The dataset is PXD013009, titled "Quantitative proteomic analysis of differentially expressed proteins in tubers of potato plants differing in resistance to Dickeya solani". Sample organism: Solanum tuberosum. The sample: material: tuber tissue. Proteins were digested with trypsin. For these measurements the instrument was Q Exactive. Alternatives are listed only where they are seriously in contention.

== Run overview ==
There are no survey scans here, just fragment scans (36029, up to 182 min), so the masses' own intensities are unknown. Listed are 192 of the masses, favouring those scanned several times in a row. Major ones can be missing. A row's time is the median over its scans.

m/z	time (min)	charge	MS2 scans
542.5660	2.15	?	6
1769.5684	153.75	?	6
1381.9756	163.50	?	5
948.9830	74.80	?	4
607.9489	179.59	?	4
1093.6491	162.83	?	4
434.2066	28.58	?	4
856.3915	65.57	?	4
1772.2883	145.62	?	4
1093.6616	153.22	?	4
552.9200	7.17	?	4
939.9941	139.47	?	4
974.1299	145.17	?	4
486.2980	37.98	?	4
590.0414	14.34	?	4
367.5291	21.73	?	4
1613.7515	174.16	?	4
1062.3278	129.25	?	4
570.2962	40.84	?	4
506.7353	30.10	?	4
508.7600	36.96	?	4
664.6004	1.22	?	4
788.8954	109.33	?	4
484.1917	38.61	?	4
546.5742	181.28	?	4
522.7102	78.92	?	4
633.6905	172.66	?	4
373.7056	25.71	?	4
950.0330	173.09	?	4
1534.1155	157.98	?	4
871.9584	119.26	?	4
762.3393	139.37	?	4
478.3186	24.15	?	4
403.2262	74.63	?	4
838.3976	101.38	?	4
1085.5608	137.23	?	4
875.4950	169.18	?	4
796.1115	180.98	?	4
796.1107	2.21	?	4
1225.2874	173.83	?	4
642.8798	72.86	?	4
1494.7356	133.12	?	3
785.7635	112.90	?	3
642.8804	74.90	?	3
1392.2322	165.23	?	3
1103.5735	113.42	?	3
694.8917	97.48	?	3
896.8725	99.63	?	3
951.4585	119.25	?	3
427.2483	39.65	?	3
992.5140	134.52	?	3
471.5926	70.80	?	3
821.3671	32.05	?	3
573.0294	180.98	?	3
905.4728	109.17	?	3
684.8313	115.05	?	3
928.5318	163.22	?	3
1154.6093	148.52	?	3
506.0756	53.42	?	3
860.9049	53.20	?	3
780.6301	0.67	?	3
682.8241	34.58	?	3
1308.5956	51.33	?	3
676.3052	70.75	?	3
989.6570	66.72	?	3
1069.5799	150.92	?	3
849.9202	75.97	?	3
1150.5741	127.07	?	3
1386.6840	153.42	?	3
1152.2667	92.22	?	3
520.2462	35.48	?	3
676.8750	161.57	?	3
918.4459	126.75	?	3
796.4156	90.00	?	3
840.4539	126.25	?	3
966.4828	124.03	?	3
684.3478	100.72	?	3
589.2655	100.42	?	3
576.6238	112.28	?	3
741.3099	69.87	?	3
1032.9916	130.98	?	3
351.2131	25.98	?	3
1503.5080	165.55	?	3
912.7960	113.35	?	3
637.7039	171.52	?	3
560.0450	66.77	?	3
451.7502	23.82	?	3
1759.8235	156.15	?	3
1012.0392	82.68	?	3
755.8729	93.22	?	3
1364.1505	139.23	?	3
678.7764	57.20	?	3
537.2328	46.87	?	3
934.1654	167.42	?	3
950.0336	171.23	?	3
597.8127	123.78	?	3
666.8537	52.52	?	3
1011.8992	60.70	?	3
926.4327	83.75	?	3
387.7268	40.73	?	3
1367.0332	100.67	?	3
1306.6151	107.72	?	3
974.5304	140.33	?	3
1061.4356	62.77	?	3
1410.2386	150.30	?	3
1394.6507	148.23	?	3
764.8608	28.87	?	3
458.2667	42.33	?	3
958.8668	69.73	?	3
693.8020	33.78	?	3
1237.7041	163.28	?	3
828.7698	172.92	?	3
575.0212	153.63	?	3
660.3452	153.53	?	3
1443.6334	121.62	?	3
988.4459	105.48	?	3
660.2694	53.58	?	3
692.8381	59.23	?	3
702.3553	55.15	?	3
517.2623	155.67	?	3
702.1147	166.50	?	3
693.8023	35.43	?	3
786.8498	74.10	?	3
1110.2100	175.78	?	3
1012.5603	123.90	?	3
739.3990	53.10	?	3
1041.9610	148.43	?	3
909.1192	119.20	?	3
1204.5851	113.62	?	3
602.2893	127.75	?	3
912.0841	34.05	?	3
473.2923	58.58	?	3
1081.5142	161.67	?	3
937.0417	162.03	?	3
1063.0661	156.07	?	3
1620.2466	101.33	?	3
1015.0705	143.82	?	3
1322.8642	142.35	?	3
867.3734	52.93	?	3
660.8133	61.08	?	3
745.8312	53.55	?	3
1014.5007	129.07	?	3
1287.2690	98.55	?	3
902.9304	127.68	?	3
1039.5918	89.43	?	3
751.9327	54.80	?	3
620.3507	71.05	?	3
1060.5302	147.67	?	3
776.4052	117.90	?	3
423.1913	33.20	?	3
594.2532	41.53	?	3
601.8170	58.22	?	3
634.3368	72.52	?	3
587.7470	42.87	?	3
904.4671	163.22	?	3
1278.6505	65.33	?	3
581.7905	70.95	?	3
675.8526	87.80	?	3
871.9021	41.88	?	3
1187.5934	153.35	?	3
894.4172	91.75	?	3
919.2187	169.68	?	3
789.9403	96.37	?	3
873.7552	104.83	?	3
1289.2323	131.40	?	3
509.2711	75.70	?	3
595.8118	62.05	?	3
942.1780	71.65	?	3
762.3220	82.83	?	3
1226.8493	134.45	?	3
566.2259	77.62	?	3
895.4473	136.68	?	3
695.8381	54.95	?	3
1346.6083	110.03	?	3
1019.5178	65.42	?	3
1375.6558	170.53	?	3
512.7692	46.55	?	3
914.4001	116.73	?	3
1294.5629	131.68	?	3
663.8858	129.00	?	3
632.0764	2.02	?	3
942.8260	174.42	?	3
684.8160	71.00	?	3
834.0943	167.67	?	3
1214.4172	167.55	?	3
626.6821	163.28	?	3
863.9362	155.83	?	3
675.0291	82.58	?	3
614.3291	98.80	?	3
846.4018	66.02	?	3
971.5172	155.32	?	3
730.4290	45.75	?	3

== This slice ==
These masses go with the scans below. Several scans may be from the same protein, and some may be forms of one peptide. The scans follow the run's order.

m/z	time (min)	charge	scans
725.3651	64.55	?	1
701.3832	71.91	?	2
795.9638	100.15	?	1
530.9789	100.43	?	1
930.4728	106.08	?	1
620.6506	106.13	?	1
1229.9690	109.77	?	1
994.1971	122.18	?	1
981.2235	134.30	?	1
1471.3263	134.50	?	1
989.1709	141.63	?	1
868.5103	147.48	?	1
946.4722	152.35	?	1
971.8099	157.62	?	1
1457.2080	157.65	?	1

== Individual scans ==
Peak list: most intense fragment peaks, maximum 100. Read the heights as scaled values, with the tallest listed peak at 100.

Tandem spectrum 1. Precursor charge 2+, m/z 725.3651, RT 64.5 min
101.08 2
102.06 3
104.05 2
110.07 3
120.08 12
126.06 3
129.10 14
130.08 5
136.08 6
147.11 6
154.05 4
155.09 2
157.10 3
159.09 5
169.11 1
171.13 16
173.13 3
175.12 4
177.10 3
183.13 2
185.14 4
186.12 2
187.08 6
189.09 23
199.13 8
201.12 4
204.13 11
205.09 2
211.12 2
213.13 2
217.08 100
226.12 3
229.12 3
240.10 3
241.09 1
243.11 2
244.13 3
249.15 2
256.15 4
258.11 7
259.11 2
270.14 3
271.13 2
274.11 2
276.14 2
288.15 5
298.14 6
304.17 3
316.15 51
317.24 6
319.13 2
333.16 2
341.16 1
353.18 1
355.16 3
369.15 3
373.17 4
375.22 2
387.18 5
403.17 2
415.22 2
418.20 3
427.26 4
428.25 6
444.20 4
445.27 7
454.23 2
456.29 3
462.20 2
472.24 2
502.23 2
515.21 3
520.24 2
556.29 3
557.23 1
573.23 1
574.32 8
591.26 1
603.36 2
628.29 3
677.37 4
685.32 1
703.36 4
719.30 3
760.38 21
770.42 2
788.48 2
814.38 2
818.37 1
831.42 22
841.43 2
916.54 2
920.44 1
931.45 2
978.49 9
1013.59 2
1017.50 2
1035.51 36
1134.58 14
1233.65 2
Assignment: SEVVGFAGEEQLGK (99%)
From: Malate dehydrogenase (KY290_032886, A0ABQ7UEK8)
Peak labels: 102.06 [imm E]; 120.08 [imm F]; 189.09 [a2]; 201.12 [int EV-CO]; 204.13 [y2]; 217.08 [b2]; 229.12 [int EV]; 288.15 [a3]; 298.14 [b3-H2O]; 304.17 [int VGF]; 316.15 [b3]; 333.16 [int GFAG]; 415.22 [b4]; 428.25 [y4-NH3]; 454.23 [b5-H2O]; 472.24 [b5]; 574.32 [y5]; 703.36 [y6]; 760.38 [y7]; 831.42 [y8]; 978.49 [y9]; 1017.50 [y10-H2O]; 1035.51 [y10]; 1134.58 [y11]; 1233.65 [y12]

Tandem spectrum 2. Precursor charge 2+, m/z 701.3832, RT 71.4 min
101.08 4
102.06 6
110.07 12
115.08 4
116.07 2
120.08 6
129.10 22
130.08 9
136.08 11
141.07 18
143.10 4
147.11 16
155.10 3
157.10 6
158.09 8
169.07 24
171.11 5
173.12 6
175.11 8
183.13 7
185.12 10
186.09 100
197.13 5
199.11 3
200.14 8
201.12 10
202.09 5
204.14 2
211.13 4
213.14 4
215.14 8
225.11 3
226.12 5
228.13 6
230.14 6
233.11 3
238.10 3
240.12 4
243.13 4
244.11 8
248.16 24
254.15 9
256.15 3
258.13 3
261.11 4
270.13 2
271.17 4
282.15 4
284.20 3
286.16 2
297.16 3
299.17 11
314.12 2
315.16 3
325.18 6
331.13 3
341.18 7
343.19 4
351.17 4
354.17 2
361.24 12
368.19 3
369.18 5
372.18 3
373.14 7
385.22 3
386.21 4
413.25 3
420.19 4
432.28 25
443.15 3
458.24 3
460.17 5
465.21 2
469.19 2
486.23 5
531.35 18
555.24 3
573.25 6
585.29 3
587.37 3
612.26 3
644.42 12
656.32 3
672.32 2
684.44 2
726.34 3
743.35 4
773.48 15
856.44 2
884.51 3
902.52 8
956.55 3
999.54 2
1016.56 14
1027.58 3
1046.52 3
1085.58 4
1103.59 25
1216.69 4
Assignment: ANLSNEEIVALTK (99%)
From: Malate dehydrogenase (KY290_032886, A0ABQ7UEK8)
Peak labels: 102.06 [imm E]; 147.11 [y1]; 158.09 [a2]; 186.09 [b2]; 248.16 [y2]; 282.15 [b3-NH3]; 284.20 [int IVA]; 299.17 [b3]; 354.17 [int EEI-H2O]; 361.24 [y3]; 368.19 [b4-H2O]; 372.18 [int EEI]; 432.28 [y4]; 460.17 [int SNEE]; 531.35 [y5]; 612.26 [b6-NH3]; 773.48 [y7]; 884.51 [y8-H2O]; 902.52 [y8]; 999.54 [y9-NH3]; 1016.56 [y9]; 1085.58 [y10-H2O]; 1103.59 [y10]; 1216.69 [y11]

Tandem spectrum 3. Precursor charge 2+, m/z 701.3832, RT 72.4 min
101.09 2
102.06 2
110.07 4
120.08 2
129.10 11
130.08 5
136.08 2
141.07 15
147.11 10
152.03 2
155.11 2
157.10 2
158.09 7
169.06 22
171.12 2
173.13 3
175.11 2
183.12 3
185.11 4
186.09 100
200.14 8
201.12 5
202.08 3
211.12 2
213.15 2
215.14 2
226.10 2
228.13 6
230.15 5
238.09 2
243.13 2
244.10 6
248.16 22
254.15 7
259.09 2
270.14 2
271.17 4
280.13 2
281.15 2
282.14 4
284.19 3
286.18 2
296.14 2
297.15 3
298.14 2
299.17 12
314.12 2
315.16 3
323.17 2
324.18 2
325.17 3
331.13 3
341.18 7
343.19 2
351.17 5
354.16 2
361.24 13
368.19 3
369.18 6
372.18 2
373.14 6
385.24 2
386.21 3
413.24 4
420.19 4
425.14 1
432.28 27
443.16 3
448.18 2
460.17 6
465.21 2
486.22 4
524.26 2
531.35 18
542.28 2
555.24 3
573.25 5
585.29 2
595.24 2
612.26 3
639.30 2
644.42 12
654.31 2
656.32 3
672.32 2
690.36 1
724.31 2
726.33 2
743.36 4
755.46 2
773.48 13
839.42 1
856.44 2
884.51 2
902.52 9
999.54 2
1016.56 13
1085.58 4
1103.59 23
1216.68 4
Same precursor as scan 2. Shared peaks include that scan's y3, y4, y5, y7, y8, y9, y10 and y11.
Assignment: ANLSNEEIVALTK (99%)
From: Malate dehydrogenase (KY290_032886, A0ABQ7UEK8)
Peak labels: 102.06 [imm E]; 129.10 [y1-H2O]; 147.11 [y1]; 158.09 [a2]; 169.06 [b2-NH3]; 186.09 [b2]; 202.08 [int SN]; 230.15 [y2-H2O]; 243.13 [int EI]; 248.16 [y2]; 259.09 [int EE]; 271.17 [a3]; 282.14 [b3-NH3]; 286.18 [int ALT]; 299.17 [b3]; 331.13 [int SNE]; 361.24 [y3]; 368.19 [b4-H2O]; 372.18 [int EEI]; 373.14 [int NEE]; 386.21 [b4]; 432.28 [y4]; 460.17 [int SNEE]; 486.22 [int NEEI]; 531.35 [y5]; 612.26 [b6-NH3]; 773.48 [y7]; 884.51 [y8-H2O]; 902.52 [y8]; 999.54 [y9-NH3]; 1016.56 [y9]; 1085.58 [y10-H2O]; 1103.59 [y10]; 1216.68 [y11]

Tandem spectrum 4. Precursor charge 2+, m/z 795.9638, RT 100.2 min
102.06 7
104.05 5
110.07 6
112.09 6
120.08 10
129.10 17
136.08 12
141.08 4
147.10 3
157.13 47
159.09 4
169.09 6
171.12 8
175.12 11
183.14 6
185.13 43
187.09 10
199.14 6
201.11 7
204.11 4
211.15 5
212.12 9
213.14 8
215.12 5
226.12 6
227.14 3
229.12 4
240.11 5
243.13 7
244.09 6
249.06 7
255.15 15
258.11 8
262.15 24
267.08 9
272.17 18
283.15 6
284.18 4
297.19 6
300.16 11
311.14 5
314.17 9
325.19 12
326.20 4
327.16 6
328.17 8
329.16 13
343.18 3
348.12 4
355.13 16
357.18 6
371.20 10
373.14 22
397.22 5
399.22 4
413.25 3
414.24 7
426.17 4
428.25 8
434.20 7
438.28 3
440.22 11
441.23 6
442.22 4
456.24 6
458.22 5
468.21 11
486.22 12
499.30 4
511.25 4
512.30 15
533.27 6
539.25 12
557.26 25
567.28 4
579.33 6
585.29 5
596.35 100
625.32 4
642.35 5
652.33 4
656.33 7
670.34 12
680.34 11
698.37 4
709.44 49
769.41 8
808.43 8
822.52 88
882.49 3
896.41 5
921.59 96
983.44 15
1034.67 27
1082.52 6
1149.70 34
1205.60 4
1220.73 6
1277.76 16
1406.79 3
Assignment: ALEGADIVIIPAGVPR (99%)
From: Malate dehydrogenase (KY290_032886, A0ABQ7UEK8)
Peak labels: 102.06 [imm E]; 157.13 [a2]; 175.12 [y1]; 185.13 [b2]; 226.12 [int PAG]; 229.12 [int DI]; 244.09 [int GAD]; 255.15 [y2-NH3]; 258.11 [int EGA]; 272.17 [y2]; 300.16 [int LEG]; 314.17 [b3]; 325.19 [int PAGV]; 357.18 [int GADI]; 373.14 [int EGAD]; 414.24 [a5]; 442.22 [b5]; 499.30 [y5]; 539.25 [b6-H2O]; 557.26 [b6]; 579.33 [y6-NH3]; 596.35 [y6]; 642.35 [a7]; 652.33 [b7-H2O]; 670.34 [b7]; 709.44 [y7]; 769.41 [b8]; 822.52 [y8]; 882.49 [b9]; 921.59 [y9]; 1034.67 [y10]; 1149.70 [y11]; 1220.73 [y12]; 1277.76 [y13]

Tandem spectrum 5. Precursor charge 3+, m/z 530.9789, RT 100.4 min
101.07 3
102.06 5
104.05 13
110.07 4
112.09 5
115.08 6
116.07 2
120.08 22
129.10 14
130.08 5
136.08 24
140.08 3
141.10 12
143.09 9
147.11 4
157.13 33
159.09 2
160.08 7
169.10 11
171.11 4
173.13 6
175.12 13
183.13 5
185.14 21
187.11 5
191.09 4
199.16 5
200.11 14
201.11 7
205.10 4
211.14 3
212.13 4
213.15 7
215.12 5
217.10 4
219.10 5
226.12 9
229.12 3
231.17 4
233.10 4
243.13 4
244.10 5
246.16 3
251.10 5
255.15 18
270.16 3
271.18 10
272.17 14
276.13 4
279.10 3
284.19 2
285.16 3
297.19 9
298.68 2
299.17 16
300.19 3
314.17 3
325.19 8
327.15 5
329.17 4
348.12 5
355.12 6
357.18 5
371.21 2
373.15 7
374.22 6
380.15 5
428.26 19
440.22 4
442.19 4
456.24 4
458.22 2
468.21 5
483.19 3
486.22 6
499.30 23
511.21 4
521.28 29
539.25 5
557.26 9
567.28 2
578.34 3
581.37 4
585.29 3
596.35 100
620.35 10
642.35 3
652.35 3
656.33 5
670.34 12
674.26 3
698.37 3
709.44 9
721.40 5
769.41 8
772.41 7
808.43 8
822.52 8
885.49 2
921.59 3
Same neutral mass as scan 4, at another charge and at about the same time. Recurring here: scan 4's b8, y1, y2, y5, y6, y7, y8 and y9.
Assignment: ALEGADIVIIPAGVPR (98%)
From: Malate dehydrogenase (KY290_032886, A0ABQ7UEK8)
Peak labels: 102.06 [imm E]; 112.09 [imm R-NH3]; 175.12 [y1]; 226.12 [int PAG]; 255.15 [y2-NH3]; 272.17 [y2]; 298.68 [y6++]; 314.17 [b3]; 325.19 [int PAGV]; 357.18 [int GADI]; 428.26 [y4]; 499.30 [y5]; 539.25 [b6-H2O]; 557.26 [b6]; 596.35 [y6]; 642.35 [a7]; 670.34 [b7]; 709.44 [y7]; 769.41 [b8]; 822.52 [y8]; 921.59 [y9]

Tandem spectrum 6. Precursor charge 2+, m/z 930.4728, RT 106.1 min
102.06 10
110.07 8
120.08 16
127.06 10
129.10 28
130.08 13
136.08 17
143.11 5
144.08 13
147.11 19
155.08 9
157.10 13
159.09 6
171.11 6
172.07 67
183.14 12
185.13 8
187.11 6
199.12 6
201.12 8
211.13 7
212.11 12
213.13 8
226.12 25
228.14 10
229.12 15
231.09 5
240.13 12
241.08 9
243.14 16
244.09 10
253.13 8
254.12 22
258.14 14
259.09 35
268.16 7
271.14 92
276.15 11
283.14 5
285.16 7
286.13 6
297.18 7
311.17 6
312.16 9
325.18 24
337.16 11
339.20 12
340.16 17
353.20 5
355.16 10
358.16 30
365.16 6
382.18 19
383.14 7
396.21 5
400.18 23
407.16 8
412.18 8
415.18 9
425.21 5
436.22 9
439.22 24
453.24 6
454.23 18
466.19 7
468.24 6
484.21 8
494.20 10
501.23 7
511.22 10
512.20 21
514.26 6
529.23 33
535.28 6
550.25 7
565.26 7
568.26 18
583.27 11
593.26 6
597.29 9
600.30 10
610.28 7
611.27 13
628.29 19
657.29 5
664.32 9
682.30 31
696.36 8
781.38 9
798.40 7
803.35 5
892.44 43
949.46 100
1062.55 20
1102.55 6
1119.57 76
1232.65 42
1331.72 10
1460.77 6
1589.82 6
Assignment: NGVEEVLGLGPLNEYEK (99%)
From: a variant or close relative of Malate dehydrogenase (KY290_032886, A0ABQ7UEK8)
Peak labels: 102.06 [imm E]; 136.08 [imm Y]; 144.08 [a2]; 147.11 [y1]; 155.08 [int GP]; 172.07 [b2]; 229.12 [int VE]; 241.08 [int EE-H2O]; 243.14 [a3]; 244.09 [int NE]; 253.13 [b3-H2O]; 254.12 [b3-NH3]; 259.09 [int EE]; 271.14 [b3]; 325.18 [int PLN]; 358.16 [int VEE]; 400.18 [b4]; 415.18 [int GVEE]; 439.22 [y3]; 454.23 [int PLNE]; 501.23 [a5]; 511.22 [b5-H2O]; 512.20 [b5-NH3]; 529.23 [b5]; 550.25 [y4-H2O]; 568.26 [y4]; 600.30 [a6]; 610.28 [b6-H2O]; 611.27 [b6-NH3]; 628.29 [b6]; 682.30 [y5]; 781.38 [b8-NH3]; 798.40 [b8]; 892.44 [y7]; 949.46 [y8]; 1062.55 [y9]; 1102.55 [y10-NH3]; 1119.57 [y10]; 1232.65 [y11]; 1331.72 [y12]; 1460.77 [y13]; 1589.82 [y14]

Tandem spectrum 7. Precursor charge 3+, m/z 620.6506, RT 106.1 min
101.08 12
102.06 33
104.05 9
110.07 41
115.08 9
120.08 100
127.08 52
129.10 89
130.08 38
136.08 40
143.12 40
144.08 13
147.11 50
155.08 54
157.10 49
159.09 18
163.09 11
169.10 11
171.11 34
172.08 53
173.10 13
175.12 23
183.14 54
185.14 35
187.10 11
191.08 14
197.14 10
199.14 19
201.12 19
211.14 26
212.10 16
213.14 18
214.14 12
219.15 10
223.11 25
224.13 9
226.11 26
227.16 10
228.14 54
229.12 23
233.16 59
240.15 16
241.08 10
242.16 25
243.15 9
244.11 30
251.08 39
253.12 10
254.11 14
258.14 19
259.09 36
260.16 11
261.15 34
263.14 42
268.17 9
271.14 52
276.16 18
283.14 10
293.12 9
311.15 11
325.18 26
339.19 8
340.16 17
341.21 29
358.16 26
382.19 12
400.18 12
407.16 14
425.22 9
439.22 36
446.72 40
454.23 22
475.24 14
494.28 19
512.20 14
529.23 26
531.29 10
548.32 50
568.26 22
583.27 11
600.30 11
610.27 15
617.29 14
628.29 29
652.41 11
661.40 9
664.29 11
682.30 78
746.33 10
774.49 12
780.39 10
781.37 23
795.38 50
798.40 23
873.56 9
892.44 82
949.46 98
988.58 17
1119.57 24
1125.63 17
Same neutral mass as scan 6, in a different charge state and at about the same time. Recurring here: that scan's b8, y1, y3, y4, y5, y7, y8 and y10.
Assignment: NGVEEVLGLGPLNEYEK (99%)
From: a variant or close relative of Malate dehydrogenase (KY290_032886, A0ABQ7UEK8)
Peak labels: 102.06 [imm E]; 129.10 [y1-H2O]; 136.08 [imm Y]; 144.08 [a2]; 147.11 [y1]; 228.14 [int GLG]; 243.15 [a3]; 254.11 [b3-NH3]; 268.17 [int LGP]; 271.14 [b3]; 276.16 [y2]; 325.18 [int PLN]; 358.16 [int VEE]; 400.18 [b4]; 407.16 [int NEY]; 439.22 [y3]; 446.72 [y7++]; 454.23 [int PLNE]; 475.24 [y8++]; 512.20 [b5-NH3]; 529.23 [b5]; 568.26 [y4]; 600.30 [a6]; 617.29 [int PLNEY]; 628.29 [b6]; 682.30 [y5]; 780.39 [b8-H2O]; 781.37 [b8-NH3]; 795.38 [y6]; 798.40 [b8]; 892.44 [y7]; 949.46 [y8]; 1119.57 [y10]

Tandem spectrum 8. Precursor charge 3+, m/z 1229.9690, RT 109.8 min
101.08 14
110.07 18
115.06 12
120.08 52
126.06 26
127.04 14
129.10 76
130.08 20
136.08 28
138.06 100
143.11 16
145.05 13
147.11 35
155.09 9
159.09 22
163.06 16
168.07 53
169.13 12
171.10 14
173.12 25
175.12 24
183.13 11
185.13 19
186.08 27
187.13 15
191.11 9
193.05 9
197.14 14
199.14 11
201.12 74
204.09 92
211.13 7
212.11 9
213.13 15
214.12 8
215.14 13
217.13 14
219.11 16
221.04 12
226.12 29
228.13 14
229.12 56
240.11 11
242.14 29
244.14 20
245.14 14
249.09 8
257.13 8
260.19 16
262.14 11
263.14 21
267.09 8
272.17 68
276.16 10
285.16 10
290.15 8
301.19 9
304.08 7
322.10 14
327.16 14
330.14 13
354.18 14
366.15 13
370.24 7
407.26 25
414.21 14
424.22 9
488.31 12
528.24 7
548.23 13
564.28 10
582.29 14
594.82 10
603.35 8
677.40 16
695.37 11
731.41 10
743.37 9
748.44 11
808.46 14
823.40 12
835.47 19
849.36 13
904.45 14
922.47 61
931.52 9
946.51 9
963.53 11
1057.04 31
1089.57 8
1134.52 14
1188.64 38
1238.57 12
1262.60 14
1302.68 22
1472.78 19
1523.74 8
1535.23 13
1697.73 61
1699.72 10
Assignment: FAAEEFKVPPQTSAIITNDGVGINPQQSAGNVFLK (90%)
From: Ubiquitin-fold modifier 1 (LOC102590609, M1CUY6)
Peak labels: 120.08 [imm F]; 219.11 [b2]; 290.15 [b3]; 407.26 [y3]; 548.23 [b5]; 594.82 [y11++]; 603.35 [y5-NH3]; 677.40 [y6]; 731.41 [y7-NH3]; 743.37 [b14-H2O++]; 748.44 [y7]; 823.40 [b7]; 835.47 [y8]; 904.45 [b8-H2O]; 922.47 [b8]; 946.51 [y9-NH3]; 963.53 [y9]; 1188.64 [y11]; 1302.68 [y12]; 1472.78 [y14]

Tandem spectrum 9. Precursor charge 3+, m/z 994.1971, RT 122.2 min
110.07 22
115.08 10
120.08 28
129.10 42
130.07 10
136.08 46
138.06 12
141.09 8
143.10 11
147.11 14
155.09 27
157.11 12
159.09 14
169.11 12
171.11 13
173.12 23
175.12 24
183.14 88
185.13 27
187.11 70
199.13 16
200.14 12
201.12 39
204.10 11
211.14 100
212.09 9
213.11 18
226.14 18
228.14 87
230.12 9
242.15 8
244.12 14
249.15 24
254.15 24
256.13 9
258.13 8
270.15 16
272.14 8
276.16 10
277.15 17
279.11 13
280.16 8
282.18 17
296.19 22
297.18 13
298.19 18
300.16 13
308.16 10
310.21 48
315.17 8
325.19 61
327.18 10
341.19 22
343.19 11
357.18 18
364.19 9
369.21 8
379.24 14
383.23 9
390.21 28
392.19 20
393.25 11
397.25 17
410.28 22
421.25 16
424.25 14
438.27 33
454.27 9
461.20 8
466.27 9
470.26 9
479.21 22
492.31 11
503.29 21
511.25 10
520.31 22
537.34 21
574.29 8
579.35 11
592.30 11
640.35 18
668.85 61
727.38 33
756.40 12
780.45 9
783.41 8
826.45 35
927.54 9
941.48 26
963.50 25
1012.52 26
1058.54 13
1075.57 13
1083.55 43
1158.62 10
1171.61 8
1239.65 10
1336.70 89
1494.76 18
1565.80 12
Assignment: LNPLVSSLSLYDIAGTPGVAADVSHINTR (99%)
From: Malate dehydrogenase (KY290_032886, A0ABQ7UEK8)
Peak labels: 110.07 [imm H]; 130.07 [y2-NH3++]; 136.08 [imm Y]; 200.14 [a2]; 228.14 [b2]; 254.15 [int PGV]; 256.13 [int GTP]; 276.16 [y2]; 300.16 [int DIA]; 308.16 [b3-NH3]; 310.21 [int PLV]; 325.19 [b3]; 357.18 [int DIAG]; 364.19 [int SLY]; 390.21 [y3]; 397.25 [int PLVS]; 410.28 [a4]; 421.25 [b4-NH3]; 424.25 [int NPLV]; 438.27 [b4]; 479.21 [int SLYD]; 503.29 [y4]; 511.25 [int PGVAAD]; 520.31 [b5-NH3]; 537.34 [b5]; 640.35 [y5]; 668.85 [y13++]; 727.38 [y6]; 783.41 [y16++]; 826.45 [y7]; 941.48 [y8]; 1012.52 [y9]; 1083.55 [y10]; 1239.65 [y12]; 1336.70 [y13]; 1494.76 [y15]; 1565.80 [y16]

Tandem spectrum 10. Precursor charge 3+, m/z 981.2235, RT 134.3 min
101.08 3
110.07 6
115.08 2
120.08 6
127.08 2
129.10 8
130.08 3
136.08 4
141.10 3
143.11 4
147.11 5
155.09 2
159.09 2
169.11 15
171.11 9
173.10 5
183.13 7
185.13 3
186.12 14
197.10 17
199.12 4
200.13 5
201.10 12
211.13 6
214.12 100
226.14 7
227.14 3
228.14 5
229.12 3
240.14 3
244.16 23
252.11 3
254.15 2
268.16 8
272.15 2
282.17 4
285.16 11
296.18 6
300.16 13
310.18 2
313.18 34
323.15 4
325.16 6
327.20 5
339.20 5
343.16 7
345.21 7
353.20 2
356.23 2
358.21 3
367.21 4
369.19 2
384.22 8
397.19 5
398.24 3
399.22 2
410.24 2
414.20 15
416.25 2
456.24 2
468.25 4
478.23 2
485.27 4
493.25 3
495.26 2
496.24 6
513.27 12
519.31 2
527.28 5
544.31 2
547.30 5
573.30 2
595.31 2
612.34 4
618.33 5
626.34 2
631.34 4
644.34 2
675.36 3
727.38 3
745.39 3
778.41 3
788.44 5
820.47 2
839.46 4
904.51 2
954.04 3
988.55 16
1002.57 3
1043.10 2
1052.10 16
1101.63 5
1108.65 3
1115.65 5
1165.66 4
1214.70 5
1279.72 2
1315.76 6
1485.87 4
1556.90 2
Assignment: VNVAEVNLPVVGGHAGITILPLFSQATPK (99%)
From: Malate dehydrogenase (KY290_032886, A0ABQ7UEK8)
Peak labels: 110.07 [imm H]; 120.08 [imm F]; 147.11 [y1]; 171.11 [int VA]; 186.12 [a2]; 214.12 [b2]; 227.14 [y2-NH3]; 228.14 [int NL]; 244.16 [y2]; 252.11 [int GGH]; 300.16 [int VAE]; 313.18 [b3]; 343.16 [int EVN]; 345.21 [y3]; 384.22 [b4]; 398.24 [y4-H2O]; 414.20 [int NVAE]; 416.25 [y4]; 485.27 [a5]; 496.24 [b5-NH3]; 513.27 [b5]; 527.28 [y5-NH3]; 544.31 [y5]; 547.30 [int PVVGGH]; 573.30 [int PLFSQ]; 595.31 [b6-NH3]; 612.34 [b6]; 631.34 [y6]; 644.34 [int PLFSQA]; 778.41 [y7]; 839.46 [b8]; 904.51 [y18++]; 954.04 [y19++]; 988.55 [y9]; 1043.10 [y21-H2O++]; 1052.10 [y21++]; 1101.63 [y10]; 1108.65 [y22++]; 1165.66 [y23++]; 1279.72 [y25++]; 1315.76 [y12]; 1485.87 [y14]; 1556.90 [y15]

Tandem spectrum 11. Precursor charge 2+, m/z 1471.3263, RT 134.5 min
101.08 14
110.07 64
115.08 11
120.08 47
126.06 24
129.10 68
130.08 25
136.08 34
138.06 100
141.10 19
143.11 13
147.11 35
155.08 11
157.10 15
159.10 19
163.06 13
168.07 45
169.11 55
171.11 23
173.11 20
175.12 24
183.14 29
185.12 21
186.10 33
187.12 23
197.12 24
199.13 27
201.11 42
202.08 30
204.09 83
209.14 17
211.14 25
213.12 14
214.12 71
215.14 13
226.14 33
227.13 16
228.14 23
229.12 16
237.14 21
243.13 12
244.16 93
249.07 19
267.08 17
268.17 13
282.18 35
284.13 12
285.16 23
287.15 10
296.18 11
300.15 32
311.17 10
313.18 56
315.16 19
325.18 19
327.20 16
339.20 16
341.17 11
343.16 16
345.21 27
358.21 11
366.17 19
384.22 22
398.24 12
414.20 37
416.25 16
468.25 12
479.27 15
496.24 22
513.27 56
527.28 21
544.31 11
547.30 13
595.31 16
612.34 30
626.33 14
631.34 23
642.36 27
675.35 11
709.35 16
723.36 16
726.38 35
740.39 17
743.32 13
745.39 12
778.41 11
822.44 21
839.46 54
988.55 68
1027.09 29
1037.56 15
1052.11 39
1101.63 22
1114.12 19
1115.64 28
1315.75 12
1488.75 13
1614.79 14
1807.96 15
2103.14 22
The same neutral mass as scan 10, at another charge and at about the same time. Shared peaks include scan 10's y4, y5, y6, y7, y9, y10, y12 and y21++.
Assignment: VNVAEVNLPVVGGHAGITILPLFSQATPK (99%)
From: Malate dehydrogenase (KY290_032886, A0ABQ7UEK8)
Peak labels: 110.07 [imm H]; 120.08 [imm F]; 147.11 [y1]; 214.12 [b2]; 285.16 [int NVA]; 300.15 [int VAE]; 313.18 [b3]; 327.20 [y3-H2O]; 343.16 [int EVN]; 345.21 [y3]; 358.21 [int PLF]; 384.22 [b4]; 398.24 [y4-H2O]; 414.20 [int NVAE]; 416.25 [y4]; 496.24 [b5-NH3]; 513.27 [b5]; 527.28 [y5-NH3]; 544.31 [y5]; 547.30 [int PVVGGH]; 595.31 [b6-NH3]; 612.34 [b6]; 631.34 [y6]; 709.35 [b7-NH3]; 726.38 [b7]; 778.41 [y7]; 822.44 [b8-NH3]; 839.46 [b8]; 988.55 [y9]; 1052.11 [y21++]; 1101.63 [y10]; 1315.75 [y12]

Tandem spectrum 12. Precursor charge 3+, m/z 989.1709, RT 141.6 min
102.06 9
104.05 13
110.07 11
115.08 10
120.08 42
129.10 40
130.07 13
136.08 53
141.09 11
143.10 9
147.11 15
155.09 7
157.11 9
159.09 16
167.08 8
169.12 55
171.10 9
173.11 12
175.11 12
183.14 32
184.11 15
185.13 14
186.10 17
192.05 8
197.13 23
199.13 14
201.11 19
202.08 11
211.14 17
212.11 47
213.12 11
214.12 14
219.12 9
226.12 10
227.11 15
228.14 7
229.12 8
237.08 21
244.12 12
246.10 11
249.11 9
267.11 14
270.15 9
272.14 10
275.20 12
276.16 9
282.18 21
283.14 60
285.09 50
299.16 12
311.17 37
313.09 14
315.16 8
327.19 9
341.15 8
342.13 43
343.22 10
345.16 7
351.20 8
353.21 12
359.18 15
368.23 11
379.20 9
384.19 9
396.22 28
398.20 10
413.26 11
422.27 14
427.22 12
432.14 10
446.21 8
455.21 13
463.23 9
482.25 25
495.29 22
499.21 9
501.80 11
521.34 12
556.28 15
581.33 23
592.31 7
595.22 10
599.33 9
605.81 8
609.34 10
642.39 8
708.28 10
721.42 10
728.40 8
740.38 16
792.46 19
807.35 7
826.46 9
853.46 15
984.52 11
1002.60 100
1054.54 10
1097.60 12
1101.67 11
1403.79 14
Assignment: YC[Methylthio]PNALVNMISNPVNSTVPIAAEVFKK (90%)
From: Malate dehydrogenase (KY290_032886, A0ABQ7UEK8)
Peak labels: 102.06 [imm E]; 104.05 [imm M]; 120.08 [imm F]; 129.10 [y1-H2O]; 136.08 [imm Y]; 147.11 [y1]; 311.17 [int NPV]; 345.16 [int VNM]; 396.22 [int PNAL]; 398.20 [int SNPV]; 422.27 [y3]; 432.14 [int C[Methylthio]PNA]; 446.21 [int NMIS]; 501.80 [y9++]; 521.34 [y4]; 581.33 [int PIAAEV]; 609.34 [int PNALVN]; 708.28 [b6]; 721.42 [y6]; 792.46 [y7]; 807.35 [b7]; 1002.60 [y9]; 1101.67 [y10]; 1403.79 [y13]

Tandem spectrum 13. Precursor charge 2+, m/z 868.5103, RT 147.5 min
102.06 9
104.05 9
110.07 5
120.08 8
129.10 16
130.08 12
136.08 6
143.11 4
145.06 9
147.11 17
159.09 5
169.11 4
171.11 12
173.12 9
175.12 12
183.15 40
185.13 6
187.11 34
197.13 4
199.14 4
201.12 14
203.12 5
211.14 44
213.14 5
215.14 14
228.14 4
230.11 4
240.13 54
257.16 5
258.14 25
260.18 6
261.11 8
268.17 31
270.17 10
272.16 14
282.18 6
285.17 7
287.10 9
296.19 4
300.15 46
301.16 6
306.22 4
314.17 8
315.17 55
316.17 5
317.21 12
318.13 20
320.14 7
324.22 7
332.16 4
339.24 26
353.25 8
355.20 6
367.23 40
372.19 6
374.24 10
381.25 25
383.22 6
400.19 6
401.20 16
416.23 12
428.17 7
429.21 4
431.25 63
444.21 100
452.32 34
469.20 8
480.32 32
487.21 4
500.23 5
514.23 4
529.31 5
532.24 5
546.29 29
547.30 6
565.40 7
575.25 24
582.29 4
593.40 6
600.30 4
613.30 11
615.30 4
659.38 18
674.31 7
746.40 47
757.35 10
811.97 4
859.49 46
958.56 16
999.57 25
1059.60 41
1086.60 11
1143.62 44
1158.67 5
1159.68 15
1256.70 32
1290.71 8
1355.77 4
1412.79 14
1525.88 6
Assignment: LPLGVIGSPLEMILQR (99%)
From: NAD(P)-binding domain-containing protein (KY290_035121, A0ABQ7U5Q2)
Peak labels: 102.06 [imm E]; 104.05 [imm M]; 175.12 [y1]; 183.15 [a2]; 211.14 [b2]; 240.13 [int IGS-H2O]; 258.14 [int IGS]; 268.17 [int PLG]; 285.17 [y2-H2O]; 306.22 [b3-H2O]; 355.20 [int IGSP]; 367.23 [int PLGV]; 381.25 [b4]; 452.32 [a5]; 480.32 [b5]; 565.40 [a6]; 593.40 [b6]; 811.97 [y15++]; 999.57 [y8]; 1086.60 [y9]; 1143.62 [y10]; 1256.70 [y11]; 1355.77 [y12]; 1412.79 [y13]; 1525.88 [y14]

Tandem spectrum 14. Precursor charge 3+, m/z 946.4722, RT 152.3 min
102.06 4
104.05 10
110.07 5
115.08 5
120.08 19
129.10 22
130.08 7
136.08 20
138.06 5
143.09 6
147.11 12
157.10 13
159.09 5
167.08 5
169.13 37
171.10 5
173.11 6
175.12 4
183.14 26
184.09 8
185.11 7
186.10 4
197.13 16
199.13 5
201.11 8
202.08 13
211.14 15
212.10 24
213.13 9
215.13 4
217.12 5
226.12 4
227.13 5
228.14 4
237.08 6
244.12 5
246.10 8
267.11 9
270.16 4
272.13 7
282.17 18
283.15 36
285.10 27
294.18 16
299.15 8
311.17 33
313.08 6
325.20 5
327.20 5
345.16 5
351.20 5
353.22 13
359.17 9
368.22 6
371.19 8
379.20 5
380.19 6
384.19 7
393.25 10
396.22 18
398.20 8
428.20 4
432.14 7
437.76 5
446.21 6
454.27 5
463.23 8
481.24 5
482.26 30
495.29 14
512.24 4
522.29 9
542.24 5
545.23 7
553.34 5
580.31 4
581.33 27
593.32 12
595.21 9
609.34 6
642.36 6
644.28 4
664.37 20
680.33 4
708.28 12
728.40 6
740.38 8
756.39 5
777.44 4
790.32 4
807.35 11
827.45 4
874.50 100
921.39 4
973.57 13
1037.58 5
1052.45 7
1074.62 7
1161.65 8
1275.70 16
Relative to scan 12, the neutral mass is about 128.10 Da lighter. The peaks in common include scan 12's b6 and b7. Shifted by that mass, divided by the ion's charge: scan 12's y4 to 393.25 (y3 here), y6 to 593.32 (y5 here), y7 to 664.37 (y6 here), y9 to 874.50 (y8 here), y9++ to 437.76 (y8++ here).
Assignment: YC[Methylthio]PNALVNMISNPVNSTVPIAAEVFK (99%)
From: Malate dehydrogenase (KY290_032886, A0ABQ7UEK8)
Peak labels: 102.06 [imm E]; 104.05 [imm M]; 120.08 [imm F]; 136.08 [imm Y]; 197.13 [y3++]; 311.17 [int NPV]; 327.20 [int LVN]; 345.16 [int VNM]; 359.17 [int NMI]; 371.19 [int AAEV]; 393.25 [y3]; 396.22 [int PNAL]; 432.14 [int C[Methylthio]PNA]; 437.76 [y8++]; 446.21 [int NMIS]; 482.26 [int PIAAE]; 522.29 [y4]; 581.33 [y11++]; 593.32 [y5]; 595.21 [b5]; 609.34 [int PNALVN]; 664.37 [y6]; 708.28 [b6]; 790.32 [b7-NH3]; 807.35 [b7]; 874.50 [y8]; 921.39 [b8]; 973.57 [y9]; 1052.45 [b9]; 1074.62 [y10]; 1161.65 [y11]; 1275.70 [y12]

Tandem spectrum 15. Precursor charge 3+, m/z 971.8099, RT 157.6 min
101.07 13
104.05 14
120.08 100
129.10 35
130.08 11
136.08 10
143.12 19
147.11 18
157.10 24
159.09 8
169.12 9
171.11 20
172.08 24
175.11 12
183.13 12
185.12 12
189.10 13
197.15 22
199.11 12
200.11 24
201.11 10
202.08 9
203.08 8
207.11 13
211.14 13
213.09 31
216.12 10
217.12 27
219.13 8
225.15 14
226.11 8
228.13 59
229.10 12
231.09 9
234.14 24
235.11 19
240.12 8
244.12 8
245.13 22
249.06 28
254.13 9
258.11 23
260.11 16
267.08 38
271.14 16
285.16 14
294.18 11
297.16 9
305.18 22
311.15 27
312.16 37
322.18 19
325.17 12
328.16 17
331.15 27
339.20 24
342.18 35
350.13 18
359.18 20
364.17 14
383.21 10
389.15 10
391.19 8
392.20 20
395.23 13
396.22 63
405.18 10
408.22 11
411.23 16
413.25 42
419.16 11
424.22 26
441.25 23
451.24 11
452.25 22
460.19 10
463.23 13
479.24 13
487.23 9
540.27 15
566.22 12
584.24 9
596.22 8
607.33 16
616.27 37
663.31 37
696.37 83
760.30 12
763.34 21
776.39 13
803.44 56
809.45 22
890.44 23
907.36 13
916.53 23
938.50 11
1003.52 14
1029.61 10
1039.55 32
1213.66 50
Assignment: GLNGVPDVVEC[Methylthio]AFVQSNVTELPFFASK (90%)
From: Malate dehydrogenase (KY290_032886, A0ABQ7UEK8)
Peak labels: 120.08 [imm F]; 129.10 [y1-H2O]; 143.12 [a2]; 171.11 [b2]; 217.12 [y2-NH3]; 285.16 [b3]; 305.18 [y3]; 312.16 [int VPD]; 342.18 [b4]; 392.20 [int PFF]; 396.22 [y7-H2O++]; 411.23 [int VPDV]; 413.25 [a5]; 424.22 [b5-NH3]; 441.25 [b5]; 452.25 [y4]; 463.23 [int PFFA]; 540.27 [int PDVVE]; 696.37 [y6]; 809.45 [y7]; 938.50 [y8]; 1039.55 [y9]
Probable second peptide in the scan: FSFSDFPLLNLPDEFR (2+), giving 235.11 [b2]; 584.24 [b5]; 663.31 [y5]; 776.39 [y6]; 890.44 [y7]; 1003.52 [y8]; 1213.66 [y10]

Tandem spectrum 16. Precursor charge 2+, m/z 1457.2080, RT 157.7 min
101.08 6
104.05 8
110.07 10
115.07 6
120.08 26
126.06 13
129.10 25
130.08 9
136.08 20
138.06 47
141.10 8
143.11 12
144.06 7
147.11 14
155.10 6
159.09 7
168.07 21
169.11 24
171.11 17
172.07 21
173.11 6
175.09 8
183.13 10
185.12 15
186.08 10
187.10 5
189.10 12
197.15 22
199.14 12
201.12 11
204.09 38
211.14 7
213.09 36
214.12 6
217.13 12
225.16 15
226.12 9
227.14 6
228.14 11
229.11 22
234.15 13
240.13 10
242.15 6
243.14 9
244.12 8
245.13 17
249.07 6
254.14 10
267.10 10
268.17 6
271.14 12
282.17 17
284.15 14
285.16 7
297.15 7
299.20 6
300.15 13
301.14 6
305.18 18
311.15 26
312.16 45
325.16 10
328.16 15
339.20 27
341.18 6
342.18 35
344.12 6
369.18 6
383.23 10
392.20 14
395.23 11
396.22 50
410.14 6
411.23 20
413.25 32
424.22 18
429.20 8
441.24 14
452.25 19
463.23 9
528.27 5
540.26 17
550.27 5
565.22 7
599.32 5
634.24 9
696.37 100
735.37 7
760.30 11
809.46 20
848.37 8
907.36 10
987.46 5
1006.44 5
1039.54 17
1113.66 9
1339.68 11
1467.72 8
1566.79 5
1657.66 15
Same neutral mass as scan 15, in a different charge state and at about the same time. The peaks in common include scan 15's b3, b4, b5, y3, y4, y6, y7 and y9.
Assignment: GLNGVPDVVEC[Methylthio]AFVQSNVTELPFFASK (99%)
From: Malate dehydrogenase (KY290_032886, A0ABQ7UEK8)
Peak labels: 120.08 [imm F]; 129.10 [y1-H2O]; 171.11 [b2]; 234.15 [y2]; 271.14 [int NGV]; 285.16 [b3]; 305.18 [y3]; 312.16 [int VPD]; 342.18 [b4]; 392.20 [int PFF]; 411.23 [int VPDV]; 413.25 [a5]; 424.22 [b5-NH3]; 441.24 [b5]; 452.25 [y4]; 463.23 [int PFFA]; 540.26 [int PDVVE]; 550.27 [int PFFAS]; 599.32 [y5]; 696.37 [y6]; 735.37 [b8-NH3]; 809.46 [y7]; 1039.54 [y9]; 1339.68 [y12]; 1467.72 [y13]

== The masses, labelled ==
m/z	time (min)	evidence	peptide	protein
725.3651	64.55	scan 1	SEVVGFAGEEQLGK	Malate dehydrogenase (A0ABQ7UEK8)
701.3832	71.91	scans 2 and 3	ANLSNEEIVALTK	Malate dehydrogenase (A0ABQ7UEK8)
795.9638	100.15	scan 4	ALEGADIVIIPAGVPR	Malate dehydrogenase (A0ABQ7UEK8)
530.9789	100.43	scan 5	ALEGADIVIIPAGVPR	Malate dehydrogenase (A0ABQ7UEK8)
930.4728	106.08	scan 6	NGVEEVLGLGPLNEYEK	a variant or close relative of Malate dehydrogenase (A0ABQ7UEK8)
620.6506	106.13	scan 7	NGVEEVLGLGPLNEYEK	a variant or close relative of Malate dehydrogenase (A0ABQ7UEK8)
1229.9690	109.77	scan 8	FAAEEFKVPPQTSAIITNDGVGINPQQSAGNVFLK	Ubiquitin-fold modifier 1 (M1CUY6)
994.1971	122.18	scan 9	LNPLVSSLSLYDIAGTPGVAADVSHINTR	Malate dehydrogenase (A0ABQ7UEK8)
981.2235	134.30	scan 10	VNVAEVNLPVVGGHAGITILPLFSQATPK	Malate dehydrogenase (A0ABQ7UEK8)
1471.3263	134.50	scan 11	VNVAEVNLPVVGGHAGITILPLFSQATPK	Malate dehydrogenase (A0ABQ7UEK8)
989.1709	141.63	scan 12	YC[Methylthio]PNALVNMISNPVNSTVPIAAEVFKK	Malate dehydrogenase (A0ABQ7UEK8)
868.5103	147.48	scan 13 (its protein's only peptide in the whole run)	LPLGVIGSPLEMILQR	NAD(P)-binding domain-containing protein (A0ABQ7U5Q2) (rests on one peptide)
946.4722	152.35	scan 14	YC[Methylthio]PNALVNMISNPVNSTVPIAAEVFK	Malate dehydrogenase (A0ABQ7UEK8)
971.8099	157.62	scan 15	GLNGVPDVVEC[Methylthio]AFVQSNVTELPFFASK	Malate dehydrogenase (A0ABQ7UEK8)
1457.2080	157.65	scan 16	GLNGVPDVVEC[Methylthio]AFVQSNVTELPFFASK	Malate dehydrogenase (A0ABQ7UEK8)

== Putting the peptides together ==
- Scans 1, 2, 3, 4, 5, 6, 7, 9, 10, 11, 12, 14, 15 and 16: 9 peptides of Malate dehydrogenase (KY290_032886, A0ABQ7UEK8) or of its close relatives.